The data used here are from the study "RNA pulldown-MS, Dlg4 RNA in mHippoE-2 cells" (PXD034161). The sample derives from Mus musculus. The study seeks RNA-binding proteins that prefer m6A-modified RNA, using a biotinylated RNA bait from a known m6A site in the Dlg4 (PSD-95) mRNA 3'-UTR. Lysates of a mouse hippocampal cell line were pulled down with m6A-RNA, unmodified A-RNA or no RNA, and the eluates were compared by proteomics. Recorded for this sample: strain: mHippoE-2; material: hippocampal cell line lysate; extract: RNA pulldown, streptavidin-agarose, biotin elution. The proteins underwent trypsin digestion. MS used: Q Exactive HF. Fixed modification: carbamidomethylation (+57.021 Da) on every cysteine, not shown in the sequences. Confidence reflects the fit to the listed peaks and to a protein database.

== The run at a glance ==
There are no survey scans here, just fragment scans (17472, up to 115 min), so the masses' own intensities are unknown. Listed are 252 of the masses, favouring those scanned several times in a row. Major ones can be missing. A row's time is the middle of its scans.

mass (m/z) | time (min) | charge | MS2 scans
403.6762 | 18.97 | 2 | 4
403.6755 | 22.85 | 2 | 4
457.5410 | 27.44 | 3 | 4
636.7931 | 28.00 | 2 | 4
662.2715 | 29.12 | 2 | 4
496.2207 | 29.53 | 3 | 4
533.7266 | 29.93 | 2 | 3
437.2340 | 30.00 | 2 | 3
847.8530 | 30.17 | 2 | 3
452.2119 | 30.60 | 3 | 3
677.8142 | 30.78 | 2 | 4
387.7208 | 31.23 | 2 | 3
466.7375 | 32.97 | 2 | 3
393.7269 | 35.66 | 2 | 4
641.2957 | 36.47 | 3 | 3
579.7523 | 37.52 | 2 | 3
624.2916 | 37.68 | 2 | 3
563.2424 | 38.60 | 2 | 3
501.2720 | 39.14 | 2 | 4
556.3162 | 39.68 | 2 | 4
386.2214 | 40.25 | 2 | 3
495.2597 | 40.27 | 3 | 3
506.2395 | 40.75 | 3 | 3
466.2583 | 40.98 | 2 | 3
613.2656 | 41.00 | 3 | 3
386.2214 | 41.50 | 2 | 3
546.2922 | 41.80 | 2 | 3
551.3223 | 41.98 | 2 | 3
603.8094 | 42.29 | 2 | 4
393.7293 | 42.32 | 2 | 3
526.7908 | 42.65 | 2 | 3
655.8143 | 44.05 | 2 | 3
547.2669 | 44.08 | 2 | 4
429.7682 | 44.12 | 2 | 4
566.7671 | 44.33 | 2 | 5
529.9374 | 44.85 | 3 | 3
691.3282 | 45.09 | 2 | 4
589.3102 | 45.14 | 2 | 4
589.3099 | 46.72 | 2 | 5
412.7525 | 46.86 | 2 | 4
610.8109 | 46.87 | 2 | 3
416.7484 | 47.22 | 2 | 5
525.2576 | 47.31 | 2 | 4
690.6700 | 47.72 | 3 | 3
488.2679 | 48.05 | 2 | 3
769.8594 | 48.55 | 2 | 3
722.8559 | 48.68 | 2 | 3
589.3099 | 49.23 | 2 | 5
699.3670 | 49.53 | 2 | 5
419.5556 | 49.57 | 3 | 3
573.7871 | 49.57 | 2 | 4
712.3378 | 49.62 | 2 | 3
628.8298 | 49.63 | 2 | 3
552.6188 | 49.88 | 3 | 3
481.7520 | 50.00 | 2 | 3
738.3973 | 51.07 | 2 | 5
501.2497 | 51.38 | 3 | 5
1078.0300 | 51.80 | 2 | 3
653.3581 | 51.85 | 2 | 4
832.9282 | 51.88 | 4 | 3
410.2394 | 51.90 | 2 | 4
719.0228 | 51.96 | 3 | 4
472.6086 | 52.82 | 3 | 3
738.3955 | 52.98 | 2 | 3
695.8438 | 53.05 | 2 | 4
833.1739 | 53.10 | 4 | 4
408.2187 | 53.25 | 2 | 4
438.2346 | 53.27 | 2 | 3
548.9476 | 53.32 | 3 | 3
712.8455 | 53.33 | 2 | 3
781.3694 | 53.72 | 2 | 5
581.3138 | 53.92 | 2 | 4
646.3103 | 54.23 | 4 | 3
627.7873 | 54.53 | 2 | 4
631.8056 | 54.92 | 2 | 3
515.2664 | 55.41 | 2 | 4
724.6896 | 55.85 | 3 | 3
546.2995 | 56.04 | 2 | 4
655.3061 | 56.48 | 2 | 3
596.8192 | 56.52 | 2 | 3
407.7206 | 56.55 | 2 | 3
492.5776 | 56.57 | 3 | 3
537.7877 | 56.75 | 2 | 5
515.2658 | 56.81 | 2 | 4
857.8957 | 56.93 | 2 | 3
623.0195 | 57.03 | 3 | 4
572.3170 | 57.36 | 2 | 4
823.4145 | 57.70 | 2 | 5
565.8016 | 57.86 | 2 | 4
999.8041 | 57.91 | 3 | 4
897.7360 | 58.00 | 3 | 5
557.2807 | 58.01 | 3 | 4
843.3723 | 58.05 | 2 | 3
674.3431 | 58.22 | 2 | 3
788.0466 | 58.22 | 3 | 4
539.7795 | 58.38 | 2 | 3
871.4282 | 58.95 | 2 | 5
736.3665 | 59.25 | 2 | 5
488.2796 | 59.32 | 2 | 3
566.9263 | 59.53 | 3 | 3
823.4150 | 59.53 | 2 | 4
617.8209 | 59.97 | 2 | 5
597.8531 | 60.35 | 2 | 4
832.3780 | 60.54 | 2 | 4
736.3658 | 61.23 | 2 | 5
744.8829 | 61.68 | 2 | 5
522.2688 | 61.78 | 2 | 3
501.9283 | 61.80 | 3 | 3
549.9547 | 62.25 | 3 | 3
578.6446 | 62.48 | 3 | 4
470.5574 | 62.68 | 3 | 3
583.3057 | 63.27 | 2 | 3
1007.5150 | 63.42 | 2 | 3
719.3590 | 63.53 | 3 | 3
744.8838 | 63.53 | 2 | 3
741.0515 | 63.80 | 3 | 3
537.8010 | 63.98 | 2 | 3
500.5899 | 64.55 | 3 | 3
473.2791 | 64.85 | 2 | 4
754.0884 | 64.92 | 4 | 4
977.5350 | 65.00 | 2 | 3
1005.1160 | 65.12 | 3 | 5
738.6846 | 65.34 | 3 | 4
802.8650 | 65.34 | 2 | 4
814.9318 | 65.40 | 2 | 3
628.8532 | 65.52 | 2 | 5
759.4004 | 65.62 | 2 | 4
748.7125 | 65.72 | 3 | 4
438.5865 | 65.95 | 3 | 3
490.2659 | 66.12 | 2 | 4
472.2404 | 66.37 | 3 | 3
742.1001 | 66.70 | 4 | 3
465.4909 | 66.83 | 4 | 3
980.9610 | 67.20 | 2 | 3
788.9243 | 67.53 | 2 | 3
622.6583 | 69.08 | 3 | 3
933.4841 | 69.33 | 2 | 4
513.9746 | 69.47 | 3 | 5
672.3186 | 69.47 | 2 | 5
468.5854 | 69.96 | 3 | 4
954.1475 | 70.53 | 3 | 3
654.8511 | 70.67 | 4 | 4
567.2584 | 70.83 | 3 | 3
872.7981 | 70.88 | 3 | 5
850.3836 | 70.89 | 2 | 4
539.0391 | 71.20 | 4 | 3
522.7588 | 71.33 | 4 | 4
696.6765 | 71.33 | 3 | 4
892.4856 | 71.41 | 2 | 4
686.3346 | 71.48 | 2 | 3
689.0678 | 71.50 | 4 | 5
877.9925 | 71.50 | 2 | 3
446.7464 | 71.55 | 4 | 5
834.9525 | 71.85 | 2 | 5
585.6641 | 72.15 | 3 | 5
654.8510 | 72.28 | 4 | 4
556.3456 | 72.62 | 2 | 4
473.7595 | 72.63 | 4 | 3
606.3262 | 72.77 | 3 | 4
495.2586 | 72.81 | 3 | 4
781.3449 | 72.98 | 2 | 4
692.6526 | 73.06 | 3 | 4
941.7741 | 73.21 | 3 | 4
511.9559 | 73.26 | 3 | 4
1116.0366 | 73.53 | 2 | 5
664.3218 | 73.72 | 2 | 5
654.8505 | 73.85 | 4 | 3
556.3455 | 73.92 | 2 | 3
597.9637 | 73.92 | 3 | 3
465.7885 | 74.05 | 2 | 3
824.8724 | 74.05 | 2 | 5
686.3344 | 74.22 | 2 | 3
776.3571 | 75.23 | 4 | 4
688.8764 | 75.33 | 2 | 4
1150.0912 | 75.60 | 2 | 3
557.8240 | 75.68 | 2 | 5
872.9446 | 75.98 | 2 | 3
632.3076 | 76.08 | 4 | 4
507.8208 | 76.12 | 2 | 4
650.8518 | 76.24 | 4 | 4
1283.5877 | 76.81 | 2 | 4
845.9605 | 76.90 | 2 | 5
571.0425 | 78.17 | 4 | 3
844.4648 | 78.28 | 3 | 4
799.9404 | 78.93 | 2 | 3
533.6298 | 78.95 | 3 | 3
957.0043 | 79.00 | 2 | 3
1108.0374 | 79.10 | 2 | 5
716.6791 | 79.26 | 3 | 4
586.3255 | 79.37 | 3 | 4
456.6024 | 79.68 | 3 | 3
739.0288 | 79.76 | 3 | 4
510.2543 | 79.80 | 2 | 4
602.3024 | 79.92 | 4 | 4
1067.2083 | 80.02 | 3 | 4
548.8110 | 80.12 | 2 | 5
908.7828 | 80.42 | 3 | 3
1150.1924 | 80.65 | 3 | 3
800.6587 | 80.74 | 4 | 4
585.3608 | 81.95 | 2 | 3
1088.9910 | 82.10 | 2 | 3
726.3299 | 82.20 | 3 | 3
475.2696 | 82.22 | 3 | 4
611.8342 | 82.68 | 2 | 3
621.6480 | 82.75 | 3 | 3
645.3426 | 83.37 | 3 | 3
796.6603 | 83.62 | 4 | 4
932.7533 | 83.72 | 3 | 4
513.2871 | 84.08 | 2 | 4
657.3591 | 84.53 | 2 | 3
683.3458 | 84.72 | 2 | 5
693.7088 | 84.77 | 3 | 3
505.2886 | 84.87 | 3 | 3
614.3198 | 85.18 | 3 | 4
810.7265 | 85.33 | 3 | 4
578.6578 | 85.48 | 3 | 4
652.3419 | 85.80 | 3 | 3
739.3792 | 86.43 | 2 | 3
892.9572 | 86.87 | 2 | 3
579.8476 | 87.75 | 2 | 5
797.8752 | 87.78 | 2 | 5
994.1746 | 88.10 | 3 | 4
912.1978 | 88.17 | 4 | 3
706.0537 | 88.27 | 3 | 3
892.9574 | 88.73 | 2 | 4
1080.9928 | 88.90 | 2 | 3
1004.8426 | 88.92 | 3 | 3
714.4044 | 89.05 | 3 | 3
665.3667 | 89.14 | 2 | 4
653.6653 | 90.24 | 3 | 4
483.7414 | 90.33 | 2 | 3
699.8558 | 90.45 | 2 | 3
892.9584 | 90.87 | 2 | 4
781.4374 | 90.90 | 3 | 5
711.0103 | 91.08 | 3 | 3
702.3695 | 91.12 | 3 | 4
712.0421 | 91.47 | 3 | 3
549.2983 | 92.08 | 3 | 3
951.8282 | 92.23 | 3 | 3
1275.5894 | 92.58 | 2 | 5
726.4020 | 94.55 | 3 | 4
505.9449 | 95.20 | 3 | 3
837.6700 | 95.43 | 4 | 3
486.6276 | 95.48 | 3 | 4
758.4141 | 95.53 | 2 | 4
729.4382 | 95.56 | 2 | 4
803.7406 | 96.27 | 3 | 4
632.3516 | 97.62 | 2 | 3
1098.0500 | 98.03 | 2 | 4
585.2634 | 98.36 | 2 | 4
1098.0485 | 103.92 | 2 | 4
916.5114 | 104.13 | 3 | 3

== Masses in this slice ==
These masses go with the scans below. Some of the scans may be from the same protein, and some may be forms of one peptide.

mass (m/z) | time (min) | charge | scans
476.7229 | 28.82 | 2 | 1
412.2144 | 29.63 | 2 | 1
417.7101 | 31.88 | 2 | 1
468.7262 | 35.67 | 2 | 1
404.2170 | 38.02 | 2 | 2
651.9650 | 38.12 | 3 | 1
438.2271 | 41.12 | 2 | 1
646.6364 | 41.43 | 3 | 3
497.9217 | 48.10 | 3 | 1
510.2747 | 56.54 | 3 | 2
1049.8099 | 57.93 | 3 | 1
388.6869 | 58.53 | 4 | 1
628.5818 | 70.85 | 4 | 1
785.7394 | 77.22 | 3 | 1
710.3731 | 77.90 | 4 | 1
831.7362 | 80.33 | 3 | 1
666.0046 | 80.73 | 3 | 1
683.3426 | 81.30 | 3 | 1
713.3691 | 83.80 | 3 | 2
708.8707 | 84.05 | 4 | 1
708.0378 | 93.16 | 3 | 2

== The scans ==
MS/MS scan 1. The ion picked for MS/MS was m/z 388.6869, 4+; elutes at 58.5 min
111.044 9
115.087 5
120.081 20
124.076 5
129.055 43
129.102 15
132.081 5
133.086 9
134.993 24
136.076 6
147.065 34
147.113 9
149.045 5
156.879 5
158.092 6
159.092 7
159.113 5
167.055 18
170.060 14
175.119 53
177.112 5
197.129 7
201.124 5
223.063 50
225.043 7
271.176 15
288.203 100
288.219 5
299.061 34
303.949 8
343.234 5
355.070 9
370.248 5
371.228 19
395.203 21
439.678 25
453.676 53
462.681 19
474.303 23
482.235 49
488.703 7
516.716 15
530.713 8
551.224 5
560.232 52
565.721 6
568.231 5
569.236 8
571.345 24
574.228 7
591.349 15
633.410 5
Top candidate: KDWMWEDSSVLR (prob. 0.85)
Source protein: C-type lectin domain family 1 member B (Clec1b, Q9JL99)
Assigned peaks:
y1	175.12
y2	288.20
y4	474.30
y1-NH3	158.09
y2-NH3	271.18
y3-NH3	370.25
b8-H2O(2+)	530.71
b9-H2O(2+)	574.23
immonium W	159.09
Likely also present: KTLLDISGYR [z=3] - b3 343.23, y3 395.20, y4 482.24, b5 571.35

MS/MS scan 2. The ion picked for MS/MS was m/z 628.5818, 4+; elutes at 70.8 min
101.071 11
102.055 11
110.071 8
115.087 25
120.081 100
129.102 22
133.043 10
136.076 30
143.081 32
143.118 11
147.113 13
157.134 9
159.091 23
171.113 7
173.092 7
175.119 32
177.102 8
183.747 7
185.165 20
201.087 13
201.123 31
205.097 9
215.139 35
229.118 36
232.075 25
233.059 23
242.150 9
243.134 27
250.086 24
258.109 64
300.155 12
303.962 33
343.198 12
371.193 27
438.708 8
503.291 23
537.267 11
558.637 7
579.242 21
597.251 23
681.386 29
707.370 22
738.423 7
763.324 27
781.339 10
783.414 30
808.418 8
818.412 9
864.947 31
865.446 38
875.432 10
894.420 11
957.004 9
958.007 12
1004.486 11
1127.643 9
Top candidate: AADLVEALYGM(ox)PHNNQEIILKR (prob. 0.90)
Source protein: Transcription factor COE1 (Ebf1, Q07802) (or a close relative)
Assigned peaks:
y1	175.12
y9	1127.64
y11(2+)	681.39
y14(2+)	864.95
y16(2+)	957.00
b2	143.08
b3	258.11
b4	371.19
a2	115.09
a4	343.20
ADL internal	300.16
immonium Q	101.07
immonium E	102.06
immonium H	110.07
immonium Y	136.08
y14(2+) iso1	865.45

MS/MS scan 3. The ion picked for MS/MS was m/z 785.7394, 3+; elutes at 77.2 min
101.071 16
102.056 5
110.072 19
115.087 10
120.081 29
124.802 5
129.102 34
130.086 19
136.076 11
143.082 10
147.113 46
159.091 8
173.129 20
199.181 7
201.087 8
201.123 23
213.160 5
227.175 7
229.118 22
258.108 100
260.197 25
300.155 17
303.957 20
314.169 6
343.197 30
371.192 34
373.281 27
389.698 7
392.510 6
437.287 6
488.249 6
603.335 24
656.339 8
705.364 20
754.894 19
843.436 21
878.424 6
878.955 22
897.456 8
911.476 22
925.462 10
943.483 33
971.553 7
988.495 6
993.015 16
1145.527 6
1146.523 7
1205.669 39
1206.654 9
Relative to scan 2, this peptide measures about 156.10 Da lighter. Recurring here: that scan's b2, b3 and b4. Shifted by that mass, divided by the ion's charge: scan 2's y9 to 971.55 (y8 here), y11(2+) to 603.34 (y10(2+) here), y16(2+) to 878.96 (y15(2+) here).
Top candidate: AADLVEALYGM(ox)PHNNQEIILK (prob. 0.99)
Source protein: Transcription factor COE1 (Ebf1, Q07802) (or a close relative)
Assigned peaks:
y1	147.11
y2	260.20
y3	373.28
y8	971.55
y10	1205.67
y10(2+)	603.34
y12(2+)	705.36
y14(2+)	843.44
y15(2+)	878.96
y16(2+)	943.48
y17(2+)	993.02
b2	143.08
b3	258.11
b4	371.19
y1-H2O	129.10
y1-NH3	130.09
y16-CH4SO(2+)	911.48
a2	115.09
a4	343.20
II-CO internal	199.18
EA internal	201.09
DL-CO internal	201.12
LV internal	213.16
II internal	227.18
DL internal	229.12
ADL internal	300.16
EAL internal	314.17
immonium Q	101.07
immonium E	102.06
immonium H	110.07
immonium Y	136.08

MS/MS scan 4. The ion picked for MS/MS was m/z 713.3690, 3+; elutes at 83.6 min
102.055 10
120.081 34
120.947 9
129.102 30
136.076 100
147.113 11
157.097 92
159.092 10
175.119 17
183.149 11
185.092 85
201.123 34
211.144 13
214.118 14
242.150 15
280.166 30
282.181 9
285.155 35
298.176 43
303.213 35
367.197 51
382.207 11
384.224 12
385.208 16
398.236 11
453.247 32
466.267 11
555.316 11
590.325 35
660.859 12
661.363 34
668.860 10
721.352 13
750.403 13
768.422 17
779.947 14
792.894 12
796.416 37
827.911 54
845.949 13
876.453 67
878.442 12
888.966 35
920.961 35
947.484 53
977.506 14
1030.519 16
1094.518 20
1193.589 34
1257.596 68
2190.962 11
Top candidate: SPISVAAAAIYM(ox)ASQASAEKR (prob. 0.99)
Source protein: Transcription initiation factor IIB (Gtf2b, P62915)
Assigned peaks:
y1	175.12
y2	303.21
y5	590.33
y6	661.36
y8	876.45
y9	947.48
y10	1094.52
y11	1257.60
y13(2+)	721.35
y16(2+)	827.91
y18(2+)	920.96
y19(2+)	977.51
b2	185.09
b3	298.18
b4	385.21
b6	555.32
b9	768.42
y11-CH4SO	1193.59
y18-CH4SO(2+)	888.97
b3-H2O	280.17
b4-H2O	367.20
b5-H2O	466.27
a2	157.10
PI-CO internal	183.15
IS internal	201.12
PI internal	211.14
AAA internal	214.12
VAA internal	242.15
AAAA internal	285.16
immonium E	102.06
immonium Y	136.08

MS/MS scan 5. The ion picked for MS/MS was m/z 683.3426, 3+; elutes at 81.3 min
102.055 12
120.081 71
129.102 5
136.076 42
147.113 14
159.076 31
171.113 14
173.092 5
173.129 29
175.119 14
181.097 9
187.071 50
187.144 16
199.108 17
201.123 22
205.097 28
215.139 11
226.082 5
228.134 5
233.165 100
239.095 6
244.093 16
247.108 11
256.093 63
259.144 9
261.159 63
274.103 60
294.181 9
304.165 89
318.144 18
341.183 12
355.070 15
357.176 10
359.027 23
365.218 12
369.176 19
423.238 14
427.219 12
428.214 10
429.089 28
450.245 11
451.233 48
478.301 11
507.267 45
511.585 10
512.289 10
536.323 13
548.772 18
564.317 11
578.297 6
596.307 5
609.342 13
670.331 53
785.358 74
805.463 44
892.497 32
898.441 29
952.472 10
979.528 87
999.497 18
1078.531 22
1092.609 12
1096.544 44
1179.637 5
Top candidate: FIYTALNEPTIDYGFQR (prob. 0.99)
Source protein: Transcription factor COE1 (Ebf1, Q07802) (or a close relative)
Assigned peaks:
y1	175.12
y3	450.25
y4	507.27
y5	670.33
y6	785.36
y7	898.44
y8	999.50
y9	1096.54
y9(2+)	548.77
b2	261.16
b5	596.31
b8	952.47
y9-H2O	1078.53
b5-H2O	578.30
a2	233.17
LNE internal	357.18
PTID internal	427.22
ALNE internal	428.21
immonium E	102.06
immonium F	120.08
immonium Y	136.08

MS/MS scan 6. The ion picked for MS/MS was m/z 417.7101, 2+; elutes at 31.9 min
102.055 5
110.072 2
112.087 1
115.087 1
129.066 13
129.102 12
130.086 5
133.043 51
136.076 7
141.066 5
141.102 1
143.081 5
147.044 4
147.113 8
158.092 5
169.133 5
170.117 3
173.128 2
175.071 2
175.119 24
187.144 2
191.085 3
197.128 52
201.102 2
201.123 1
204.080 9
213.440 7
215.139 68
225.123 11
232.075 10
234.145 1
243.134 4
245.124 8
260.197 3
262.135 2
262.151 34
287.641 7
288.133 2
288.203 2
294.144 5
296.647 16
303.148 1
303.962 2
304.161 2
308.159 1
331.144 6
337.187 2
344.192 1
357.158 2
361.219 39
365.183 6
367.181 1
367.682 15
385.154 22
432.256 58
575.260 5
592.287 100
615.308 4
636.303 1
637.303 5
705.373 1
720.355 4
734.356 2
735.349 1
Top candidate: EICAVSR (prob. 0.99)
Source protein: Transcription initiation factor IIB (Gtf2b, P62915)
Assigned peaks:
y1	175.12
y2	262.15
y3	361.22
y4	432.26
y5	592.29
y5(2+)	296.65
y6	705.37
b2	243.13
y1-NH3	158.09
y2-NH3	245.12
y3-NH3	344.19
y5-NH3	575.26
y5-H2O(2+)	287.64
y5-NH3(2+)	288.13
b2-H2O	225.12
b3-H2O	385.15
a1	102.06
a2	215.14
CA-CO internal	204.08
CA internal	232.08
CAV internal	331.14
immonium R-NH3	112.09
immonium C(cam)	133.04

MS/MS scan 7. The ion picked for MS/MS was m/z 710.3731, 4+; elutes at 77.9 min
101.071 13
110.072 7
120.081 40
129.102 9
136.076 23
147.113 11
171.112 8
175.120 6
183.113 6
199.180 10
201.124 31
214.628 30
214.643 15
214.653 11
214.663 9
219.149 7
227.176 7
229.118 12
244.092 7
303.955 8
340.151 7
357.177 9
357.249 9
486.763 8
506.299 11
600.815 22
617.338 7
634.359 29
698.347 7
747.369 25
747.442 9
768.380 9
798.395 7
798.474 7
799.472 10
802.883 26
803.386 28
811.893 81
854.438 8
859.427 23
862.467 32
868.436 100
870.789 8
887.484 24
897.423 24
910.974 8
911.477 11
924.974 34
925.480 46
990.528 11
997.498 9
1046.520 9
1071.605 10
Top candidate: EVADEVTRPRPAGDELLQDIQVM(ox)LK (prob. 0.90)
Source protein: DNA replication licensing factor MCM5 (Mcm5, P49718)
Assigned peaks:
y1	147.11
y4	506.30
y5	634.36
y6	747.44
y7	862.47
y8	990.53
y23(3+)	870.79
b2	229.12
b9	997.50
b14(2+)	747.37
b15(2+)	811.89
b16(2+)	868.44
b17(2+)	924.97
b19(2+)	1046.52
y1-H2O	129.10
y5-NH3	617.34
y7-CH4SO	798.47
y8-H2O(2+)	486.76
b15-H2O(2+)	802.88
b15-NH3(2+)	803.39
b16-H2O(2+)	859.43
a2	201.12
VA internal	171.11
LL-CO internal	199.18
LL internal	227.18
QD internal	244.09
LQD internal	357.18
immonium Q	101.07
b17(2+) iso1	925.48

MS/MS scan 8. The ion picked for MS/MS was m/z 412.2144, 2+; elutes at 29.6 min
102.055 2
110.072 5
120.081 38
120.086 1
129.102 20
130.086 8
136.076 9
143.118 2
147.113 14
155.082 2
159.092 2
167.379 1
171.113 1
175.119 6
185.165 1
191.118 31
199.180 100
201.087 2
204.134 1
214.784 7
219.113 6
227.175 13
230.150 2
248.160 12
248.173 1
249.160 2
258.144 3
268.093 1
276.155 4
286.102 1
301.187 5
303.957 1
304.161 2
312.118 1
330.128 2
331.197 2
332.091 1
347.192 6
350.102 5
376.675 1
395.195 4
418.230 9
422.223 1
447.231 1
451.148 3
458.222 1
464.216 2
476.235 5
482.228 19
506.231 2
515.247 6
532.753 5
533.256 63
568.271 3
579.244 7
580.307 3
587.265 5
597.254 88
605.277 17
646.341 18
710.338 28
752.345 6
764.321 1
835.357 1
Top candidate: LIDSM(ox)TK (prob. 0.99)
Source protein: Transcription factor COE1 (Ebf1, Q07802) (or a close relative)
Assigned peaks:
y1	147.11
y2	248.16
y3	395.20
y4	482.23
y5	597.25
y6	710.34
b2	227.18
y1-H2O	129.10
y1-NH3	130.09
y2-H2O	230.15
y3-CH4SO	331.20
y4-CH4SO	418.23
y4-H2O	464.22
y5-CH4SO	533.26
y5-H2O	579.24
y6-CH4SO	646.34
a2	199.18
DSM(ox)-H2O internal	332.09
DSM(ox) internal	350.10
DSM(ox)T internal	451.15

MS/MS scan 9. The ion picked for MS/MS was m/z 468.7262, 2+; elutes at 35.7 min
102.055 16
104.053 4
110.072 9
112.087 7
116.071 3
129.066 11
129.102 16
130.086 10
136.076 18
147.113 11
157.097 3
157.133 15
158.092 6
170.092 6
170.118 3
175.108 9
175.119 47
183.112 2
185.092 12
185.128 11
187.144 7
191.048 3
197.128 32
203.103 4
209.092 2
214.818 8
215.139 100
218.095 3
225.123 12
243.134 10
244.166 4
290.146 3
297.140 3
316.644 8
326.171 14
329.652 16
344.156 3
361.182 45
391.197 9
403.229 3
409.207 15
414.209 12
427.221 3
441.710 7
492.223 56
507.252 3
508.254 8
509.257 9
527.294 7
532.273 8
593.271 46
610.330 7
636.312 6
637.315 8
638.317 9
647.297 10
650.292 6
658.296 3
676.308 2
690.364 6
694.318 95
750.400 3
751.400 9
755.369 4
Top candidate: EITTMADR (prob. 0.99)
Source protein: Transcription initiation factor IIB (Gtf2b, P62915)
Assigned peaks:
y1	175.12
y2	290.15
y3	361.18
y4	492.22
y5	593.27
y5(2+)	297.14
y6	694.32
b2	243.13
y1-NH3	158.09
y3-NH3	344.16
y6-H2O	676.31
b2-H2O	225.12
b3-H2O	326.17
b4-H2O	427.22
a1	102.06
a2	215.14
TT-CO internal	175.11
TT-H2O internal	185.09
TT internal	203.10
immonium M	104.05
immonium R-NH3	112.09
Likely also present: RAGELTEDEVER [z=3] - y3 403.23, b4 414.21, b5 527.29, y4 532.27, y5 647.30

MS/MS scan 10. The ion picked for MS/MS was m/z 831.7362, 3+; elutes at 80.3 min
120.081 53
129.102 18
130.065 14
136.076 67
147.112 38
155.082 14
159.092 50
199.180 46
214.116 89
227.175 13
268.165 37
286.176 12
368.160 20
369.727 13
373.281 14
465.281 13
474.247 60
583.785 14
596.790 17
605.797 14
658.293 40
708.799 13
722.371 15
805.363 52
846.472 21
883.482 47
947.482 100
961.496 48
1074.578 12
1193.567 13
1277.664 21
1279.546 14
Top candidate: HGSYNVFWSSNPGLPQLTDM(ox)VK (prob. 0.90)
Source protein: Mannosyl-oligosaccharide glucosidase (Mogs, Q80UM7)
Assigned peaks:
y1	147.11
y6	722.37
y8	947.48
y8(2+)	474.25
b6	658.29
b7	805.36
b11	1279.55
y1-H2O	129.10
y8-CH4SO	883.48
b13-NH3(2+)	708.80
PG internal	155.08
NV internal	214.12
PGL internal	268.17
immonium F	120.08
immonium Y	136.08
immonium W	159.09

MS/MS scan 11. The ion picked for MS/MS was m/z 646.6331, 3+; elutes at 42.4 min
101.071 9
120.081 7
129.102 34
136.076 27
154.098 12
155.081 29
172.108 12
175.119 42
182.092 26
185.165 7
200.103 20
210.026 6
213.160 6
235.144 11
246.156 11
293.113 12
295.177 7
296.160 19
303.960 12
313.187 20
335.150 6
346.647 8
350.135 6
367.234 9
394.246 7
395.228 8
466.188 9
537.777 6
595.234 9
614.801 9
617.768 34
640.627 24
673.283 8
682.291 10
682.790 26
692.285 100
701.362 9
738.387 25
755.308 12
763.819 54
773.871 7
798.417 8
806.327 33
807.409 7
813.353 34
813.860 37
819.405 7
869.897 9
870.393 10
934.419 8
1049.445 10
Top candidate: QAIVYEGQDKNPEMCR (prob. 0.99)
Source protein: Transcription factor COE1 (Ebf1, Q07802) (or a close relative)
Assigned peaks:
y1	175.12
y2	335.15
y3	466.19
y4	595.23
y5	692.29
y5(2+)	346.65
y6	806.33
y7	934.42
y8	1049.45
y10(2+)	617.77
y11(2+)	682.29
y12(2+)	763.82
y13(2+)	813.35
y14(2+)	869.90
b2	200.10
b3	313.19
y11-H2O(2+)	673.28
y12-NH3(2+)	755.31
b2-H2O	182.09
b3-H2O	295.18
b3-NH3	296.16
b4-H2O	394.25
b4-NH3	395.23
b11-H2O(2+)	614.80
a1	101.07
a2	172.11
prec-H2O(3+)	640.63
IV-CO internal	185.17
IV internal	213.16
YE internal	293.11
YEG internal	350.14
immonium Y	136.08
y13(2+) iso1	813.86
y14(2+) iso1	870.39

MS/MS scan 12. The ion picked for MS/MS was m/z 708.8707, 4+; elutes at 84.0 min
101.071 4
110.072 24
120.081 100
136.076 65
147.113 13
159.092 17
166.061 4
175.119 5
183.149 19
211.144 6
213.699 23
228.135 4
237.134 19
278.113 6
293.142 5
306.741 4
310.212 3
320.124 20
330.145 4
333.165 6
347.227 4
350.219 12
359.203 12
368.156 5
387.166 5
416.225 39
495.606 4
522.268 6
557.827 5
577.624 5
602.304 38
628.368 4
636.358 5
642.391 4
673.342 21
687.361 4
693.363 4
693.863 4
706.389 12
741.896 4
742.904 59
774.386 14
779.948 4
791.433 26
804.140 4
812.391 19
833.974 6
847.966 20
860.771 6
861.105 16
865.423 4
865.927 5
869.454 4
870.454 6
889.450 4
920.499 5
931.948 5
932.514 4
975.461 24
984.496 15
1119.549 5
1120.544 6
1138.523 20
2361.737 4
Top candidate: VHLQFLGHPILNDPIYNSTAWGPSR (prob. 0.99)
Source protein: Pseudouridylate synthase RPUSD2 (Rpusd2, Q149F1)
Assigned peaks:
y1	175.12
y3	359.20
y4	416.23
y5	602.30
y6	673.34
y7	774.39
y9	975.46
y10	1138.52
b2	237.13
b3	350.22
b8	932.51
b11(2+)	628.37
b13(2+)	742.90
b13(3+)	495.61
b14(2+)	791.43
b15(2+)	847.97
y5-NH3(2+)	293.14
b16-H2O(2+)	920.50
PI-CO internal	183.15
PI internal	211.14
LN internal	228.14
YN internal	278.11
immonium Q	101.07
immonium H	110.07
immonium F	120.08
immonium Y	136.08
immonium W	159.09
Likely also present: GDFLNYALSLM(ox)R [z=2] - b3 320.12, y4 522.27, y6 706.39, y7 869.45

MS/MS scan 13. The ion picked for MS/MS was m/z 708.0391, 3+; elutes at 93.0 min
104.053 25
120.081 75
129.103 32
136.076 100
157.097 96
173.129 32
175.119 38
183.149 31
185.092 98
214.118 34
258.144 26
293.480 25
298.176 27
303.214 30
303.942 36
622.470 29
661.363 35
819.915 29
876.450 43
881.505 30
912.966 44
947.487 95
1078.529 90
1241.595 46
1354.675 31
Relative to scan 4, the neutral mass is about 15.99 Da lighter. The peaks in common include that scan's b2, b3, y1, y2, y6, y8 and y9. Shifted by that mass, divided by the ion's charge: that scan's y10 to 1078.53, y11 to 1241.60, y16(2+) to 819.92, y18(2+) to 912.97.
Top candidate: SPISVAAAAIYMASQASAEKR (prob. 0.99)
Source protein: Transcription initiation factor IIB (Gtf2b, P62915)
Assigned peaks:
y1	175.12
y2	303.21
y6	661.36
y8	876.45
y9	947.49
y10	1078.53
y11	1241.60
y12	1354.68
y16(2+)	819.92
y18(2+)	912.97
b2	185.09
b3	298.18
b10	881.51
a2	157.10
AAA internal	214.12
EK internal	258.14
immonium M	104.05
immonium Y	136.08

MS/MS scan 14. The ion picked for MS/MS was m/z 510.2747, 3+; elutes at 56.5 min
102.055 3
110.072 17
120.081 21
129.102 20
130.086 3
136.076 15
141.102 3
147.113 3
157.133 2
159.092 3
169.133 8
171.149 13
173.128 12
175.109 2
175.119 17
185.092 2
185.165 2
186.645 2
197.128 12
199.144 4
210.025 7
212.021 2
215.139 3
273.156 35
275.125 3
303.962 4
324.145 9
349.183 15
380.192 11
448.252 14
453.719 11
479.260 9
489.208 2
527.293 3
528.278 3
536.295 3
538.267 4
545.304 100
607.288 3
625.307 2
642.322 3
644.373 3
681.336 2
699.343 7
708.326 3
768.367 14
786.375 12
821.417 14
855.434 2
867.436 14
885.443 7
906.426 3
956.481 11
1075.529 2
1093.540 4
Top candidate: ELHVYGSVVPVSSR (prob. 0.99)
Source protein: Elongator complex protein 3 (Elp3, Q9CZX0)
Assigned peaks:
y1	175.12
y3	349.18
y4	448.25
y5	545.30
y5(2+)	273.16
y6	644.37
b3	380.19
b4	479.26
b5	642.32
b6	699.34
b7	786.38
b8	885.44
y5-H2O	527.29
y5-NH3	528.28
b6-H2O	681.34
b7-H2O	768.37
b8-H2O	867.44
a1	102.06
a2	215.14
VP-CO internal	169.13
VV-CO internal	171.15
VP internal	197.13
VV internal	199.14
immonium H	110.07
immonium Y	136.08

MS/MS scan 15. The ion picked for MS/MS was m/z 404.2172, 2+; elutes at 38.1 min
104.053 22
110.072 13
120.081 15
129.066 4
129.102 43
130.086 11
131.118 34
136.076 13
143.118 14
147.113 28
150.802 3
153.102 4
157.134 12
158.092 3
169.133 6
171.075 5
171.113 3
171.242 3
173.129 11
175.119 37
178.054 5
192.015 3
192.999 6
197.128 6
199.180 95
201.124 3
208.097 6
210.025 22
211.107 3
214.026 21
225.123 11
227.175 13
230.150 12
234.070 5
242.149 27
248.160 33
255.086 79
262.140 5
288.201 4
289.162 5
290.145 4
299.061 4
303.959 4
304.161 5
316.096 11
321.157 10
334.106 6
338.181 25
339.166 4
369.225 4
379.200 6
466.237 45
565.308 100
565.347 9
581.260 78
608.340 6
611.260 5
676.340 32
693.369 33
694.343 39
Against scan 8, this peptide measures about 15.99 Da lighter. Recurring here: scan 8's b2, y1 and y2. Moved by the same mass: that scan's y3 to 379.20, y4 to 466.24, y5 to 581.26, y6 to 694.34.
Top candidate: LIDSMTK (prob. 0.99)
Source protein: Transcription factor COE1 (Ebf1, Q07802) (or a close relative)
Assigned peaks:
y1	147.11
y2	248.16
y3	379.20
y4	466.24
y5	581.26
y6	694.34
b2	227.18
y1-H2O	129.10
y1-NH3	130.09
y2-H2O	230.15
y6-H2O	676.34
y6-NH3(2+)	339.17
a2	199.18
DSM-H2O internal	316.10
DSM internal	334.11
immonium M	104.05

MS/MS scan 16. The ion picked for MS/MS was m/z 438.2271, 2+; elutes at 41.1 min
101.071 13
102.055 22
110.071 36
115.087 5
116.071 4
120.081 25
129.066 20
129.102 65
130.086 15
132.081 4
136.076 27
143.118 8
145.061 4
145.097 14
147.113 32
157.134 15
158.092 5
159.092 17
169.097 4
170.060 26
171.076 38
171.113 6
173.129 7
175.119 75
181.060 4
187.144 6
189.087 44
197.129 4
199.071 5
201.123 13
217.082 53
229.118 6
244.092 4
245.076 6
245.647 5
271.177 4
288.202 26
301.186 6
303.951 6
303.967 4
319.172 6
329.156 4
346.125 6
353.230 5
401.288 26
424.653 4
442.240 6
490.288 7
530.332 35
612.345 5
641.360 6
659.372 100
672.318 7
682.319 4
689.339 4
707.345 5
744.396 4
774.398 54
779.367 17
Top candidate: TDEELLR (prob. 0.99)
Source protein: Pseudouridylate synthase RPUSD2 (Rpusd2, Q149F1)
Assigned peaks:
y1	175.12
y2	288.20
y3	401.29
y4	530.33
y5	659.37
y6	774.40
b2	217.08
b3	346.13
y1-NH3	158.09
y2-NH3	271.18
y5-H2O	641.36
b2-H2O	199.07
a2	189.09
DE internal	245.08
immonium E	102.06

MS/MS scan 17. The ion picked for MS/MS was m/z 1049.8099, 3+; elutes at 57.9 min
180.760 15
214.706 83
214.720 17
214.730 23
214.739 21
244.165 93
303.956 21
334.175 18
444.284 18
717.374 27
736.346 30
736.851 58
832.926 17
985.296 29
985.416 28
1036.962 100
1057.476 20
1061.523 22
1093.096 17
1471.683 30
Top candidate: AISNDALDSSTPGSEGSSPDAQEDVTGDSLPK (prob. 0.60)
Source protein: Microtubule-associated protein 9 (Map9, Q3TRR0), if the peptide is right
Assigned peaks:
y2	244.17
y4	444.28
y7	717.37
y14	1471.68
y14(2+)	736.35
y21(2+)	1036.96
b11-H2O	1057.48

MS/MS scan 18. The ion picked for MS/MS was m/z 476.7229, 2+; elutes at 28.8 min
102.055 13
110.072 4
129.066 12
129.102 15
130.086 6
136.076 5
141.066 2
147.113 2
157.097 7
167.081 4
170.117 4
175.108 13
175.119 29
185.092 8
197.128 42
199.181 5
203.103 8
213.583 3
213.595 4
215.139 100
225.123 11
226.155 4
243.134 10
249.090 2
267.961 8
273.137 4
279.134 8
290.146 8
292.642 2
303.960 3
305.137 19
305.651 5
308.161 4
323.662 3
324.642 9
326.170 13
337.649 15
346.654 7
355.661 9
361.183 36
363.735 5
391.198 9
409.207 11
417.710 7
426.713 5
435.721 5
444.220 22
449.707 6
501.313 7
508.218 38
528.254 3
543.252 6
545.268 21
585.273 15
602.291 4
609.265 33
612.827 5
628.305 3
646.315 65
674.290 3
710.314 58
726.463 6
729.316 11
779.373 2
Compared with scan 9, this peptide measures about 15.99 Da heavier. Shared peaks include scan 9's b2, y1, y2 and y3. Shifted by that mass, divided by the ion's charge: that scan's y4 to 508.22, y5 to 609.27, y5(2+) to 305.14, y6 to 710.31.
Top candidate: EITTM(ox)ADR (prob. 0.99)
Source protein: Transcription initiation factor IIB (Gtf2b, P62915)
Assigned peaks:
y1	175.12
y2	290.15
y3	361.18
y4	508.22
y5	609.27
y5(2+)	305.14
y6	710.31
y6(2+)	355.66
b2	243.13
y4-CH4SO	444.22
y5-CH4SO	545.27
y5-CH4SO(2+)	273.14
y6-CH4SO	646.32
y6-CH4SO(2+)	323.66
y6-H2O(2+)	346.65
b2-H2O	225.12
b3-H2O	326.17
a1	102.06
a2	215.14
TT-CO internal	175.11
TT-H2O internal	185.09
TT internal	203.10
TM(ox) internal	249.09

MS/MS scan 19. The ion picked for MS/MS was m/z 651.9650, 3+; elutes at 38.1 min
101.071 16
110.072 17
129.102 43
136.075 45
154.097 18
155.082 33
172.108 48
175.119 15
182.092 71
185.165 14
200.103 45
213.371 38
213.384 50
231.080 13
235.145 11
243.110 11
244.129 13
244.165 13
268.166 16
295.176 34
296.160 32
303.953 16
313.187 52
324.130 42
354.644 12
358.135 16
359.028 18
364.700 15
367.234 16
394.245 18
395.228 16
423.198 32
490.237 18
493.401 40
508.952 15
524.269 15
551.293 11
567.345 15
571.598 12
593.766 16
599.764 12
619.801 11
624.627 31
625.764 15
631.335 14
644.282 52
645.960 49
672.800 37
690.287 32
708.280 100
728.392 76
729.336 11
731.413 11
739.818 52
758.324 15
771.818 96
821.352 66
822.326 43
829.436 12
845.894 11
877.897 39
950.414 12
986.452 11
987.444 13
Compared with scan 11, this peptide measures about 16.00 Da heavier. The peaks in common include scan 11's b2, b3 and y1. Shifted by that mass, divided by the ion's charge: that scan's y5 to 708.28, y5(2+) to 354.64, y6 to 822.33, y7 to 950.41, y10(2+) to 625.76.
Top candidate: QAIVYEGQDKNPEM(ox)CR (prob. 0.99)
Source protein: Transcription factor COE1 (Ebf1, Q07802) (or a close relative)
Assigned peaks:
y1	175.12
y5	708.28
y5(2+)	354.64
y6	822.33
y7	950.41
y10(2+)	625.76
y11(2+)	690.29
y12(2+)	771.82
y13(2+)	821.35
y14(2+)	877.90
b2	200.10
b3	313.19
y5-CH4SO	644.28
y6-CH4SO	758.32
y10-CH4SO(2+)	593.77
y12-CH4SO(2+)	739.82
y14-CH4SO(2+)	845.89
b2-H2O	182.09
b3-H2O	295.18
b3-NH3	296.16
b4-H2O	394.25
b4-NH3	395.23
b9-H2O	986.45
b9-NH3	987.44
a1	101.07
a2	172.11
prec-H2O(3+)	645.96
DK internal	244.13
immonium Y	136.08

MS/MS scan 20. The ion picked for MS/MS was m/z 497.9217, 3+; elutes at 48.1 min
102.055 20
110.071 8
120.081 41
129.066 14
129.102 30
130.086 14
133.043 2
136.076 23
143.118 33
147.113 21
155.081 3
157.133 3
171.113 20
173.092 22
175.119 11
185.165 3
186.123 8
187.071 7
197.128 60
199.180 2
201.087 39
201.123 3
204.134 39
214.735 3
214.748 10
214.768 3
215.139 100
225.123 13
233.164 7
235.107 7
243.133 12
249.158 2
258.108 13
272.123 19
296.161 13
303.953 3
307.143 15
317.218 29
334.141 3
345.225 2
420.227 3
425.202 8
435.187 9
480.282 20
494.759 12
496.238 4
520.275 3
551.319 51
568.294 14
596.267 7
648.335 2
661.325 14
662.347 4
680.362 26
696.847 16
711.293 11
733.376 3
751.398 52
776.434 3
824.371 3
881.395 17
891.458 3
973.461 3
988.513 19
Top candidate: VAGEFPDKEVICK (prob. 0.99)
Source protein: Pseudouridylate synthase RPUSD2 (Rpusd2, Q149F1)
Assigned peaks:
y1	147.11
y2	307.14
y3	420.23
y5	648.34
y6	776.43
y7	891.46
y8	988.51
y8(2+)	494.76
y9(2+)	568.29
y11(2+)	661.33
y12(2+)	696.85
b2	171.11
b9	973.46
y1-H2O	129.10
y1-NH3	130.09
a2	143.12
AGE internal	258.11
GEF internal	334.14
immonium E	102.06
immonium F	120.08
immonium C(cam)	133.04
Likely also present: EIAEAYLGK [z=2] - y2 204.13, b2 243.13, y3 317.22, y4 480.28, y5 551.32, y6 680.36, y7 751.40

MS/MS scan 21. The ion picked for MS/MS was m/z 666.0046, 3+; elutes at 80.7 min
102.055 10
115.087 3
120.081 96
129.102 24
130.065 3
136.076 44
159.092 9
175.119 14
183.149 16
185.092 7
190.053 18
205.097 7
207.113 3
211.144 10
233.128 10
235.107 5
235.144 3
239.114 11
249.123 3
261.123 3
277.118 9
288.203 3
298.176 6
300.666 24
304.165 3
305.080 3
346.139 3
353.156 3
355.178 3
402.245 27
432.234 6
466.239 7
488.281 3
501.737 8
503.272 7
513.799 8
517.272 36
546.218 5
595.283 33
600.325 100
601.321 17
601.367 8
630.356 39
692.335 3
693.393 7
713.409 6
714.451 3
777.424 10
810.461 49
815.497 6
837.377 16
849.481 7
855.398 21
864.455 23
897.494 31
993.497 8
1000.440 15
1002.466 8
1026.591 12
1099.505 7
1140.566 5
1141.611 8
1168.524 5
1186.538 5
Top candidate: YKGPDFEYVSPIPAWAR (prob. 0.99)
Source protein: Pseudouridylate synthase RPUSD2 (Rpusd2, Q149F1)
Assigned peaks:
y1	175.12
y3	432.23
y4	503.27
y5	600.33
y5(2+)	300.67
y6	713.41
y7	810.46
y8	897.49
b7	837.38
b8	1000.44
b9	1099.51
b10	1186.54
y10-H2O	1141.61
b10-H2O	1168.52
PI-CO internal	183.15
SP internal	185.09
PI internal	211.14
FE-CO internal	249.12
FE internal	277.12
SPI internal	298.18
PAW internal	355.18
immonium E	102.06
immonium F	120.08
immonium Y	136.08
immonium W	159.09

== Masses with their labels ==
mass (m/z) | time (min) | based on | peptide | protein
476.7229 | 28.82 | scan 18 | EITTM(ox)ADR | Gtf2b
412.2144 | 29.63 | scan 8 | LIDSM(ox)TK | Ebf1 (or a close relative)
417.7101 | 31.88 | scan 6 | EICAVSR | Gtf2b
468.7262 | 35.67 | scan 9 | EITTMADR | Gtf2b
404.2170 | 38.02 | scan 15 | LIDSMTK | Ebf1 (or a close relative)
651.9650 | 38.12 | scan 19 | QAIVYEGQDKNPEM(ox)CR | Ebf1 (or a close relative)
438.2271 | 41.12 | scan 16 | TDEELLR | Rpusd2
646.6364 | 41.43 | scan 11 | QAIVYEGQDKNPEMCR | Ebf1 (or a close relative)
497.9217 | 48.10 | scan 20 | VAGEFPDKEVICK | Rpusd2
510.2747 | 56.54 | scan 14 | ELHVYGSVVPVSSR | Elp3
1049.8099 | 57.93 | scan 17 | AISNDALDSSTPGSEGSSPDAQEDVTGDSLPK (uncertain) | Map9, if the peptide is right
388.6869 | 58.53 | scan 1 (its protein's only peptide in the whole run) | KDWMWEDSSVLR | Clec1b (rests on one peptide)
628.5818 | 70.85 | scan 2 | AADLVEALYGM(ox)PHNNQEIILKR | Ebf1 (or a close relative)
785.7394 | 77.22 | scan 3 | AADLVEALYGM(ox)PHNNQEIILK | Ebf1 (or a close relative)
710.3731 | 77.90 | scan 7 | EVADEVTRPRPAGDELLQDIQVM(ox)LK | Mcm5
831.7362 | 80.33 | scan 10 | HGSYNVFWSSNPGLPQLTDM(ox)VK | Mogs
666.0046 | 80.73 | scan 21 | YKGPDFEYVSPIPAWAR | Rpusd2
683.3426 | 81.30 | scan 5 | FIYTALNEPTIDYGFQR | Ebf1 (or a close relative)
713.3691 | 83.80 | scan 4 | SPISVAAAAIYM(ox)ASQASAEKR | Gtf2b
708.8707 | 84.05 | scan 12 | VHLQFLGHPILNDPIYNSTAWGPSR | Rpusd2
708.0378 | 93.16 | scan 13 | SPISVAAAAIYMASQASAEKR | Gtf2b

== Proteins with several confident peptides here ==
- Scans 2, 3, 5, 8, 11, 15 and 19: 5 peptides of Transcription factor COE1 (Ebf1, Q07802). These scans cover residues 130-152, 342-358 and 382-403 of its 591 residues. Each could also come from a close relative.
- Scans 4, 6, 9, 13 and 18: 3 peptides of Transcription initiation factor IIB (Gtf2b, P62915). These scans cover residues 120-127, 179-185 and 249-269 of its 316 residues.
- Scans 12, 16, 20 and 21: 4 peptides of Pseudouridylate synthase RPUSD2 (Rpusd2, Q149F1). These scans cover residues 323-335, 387-411, 420-426 and 531-547 of its 553 residues.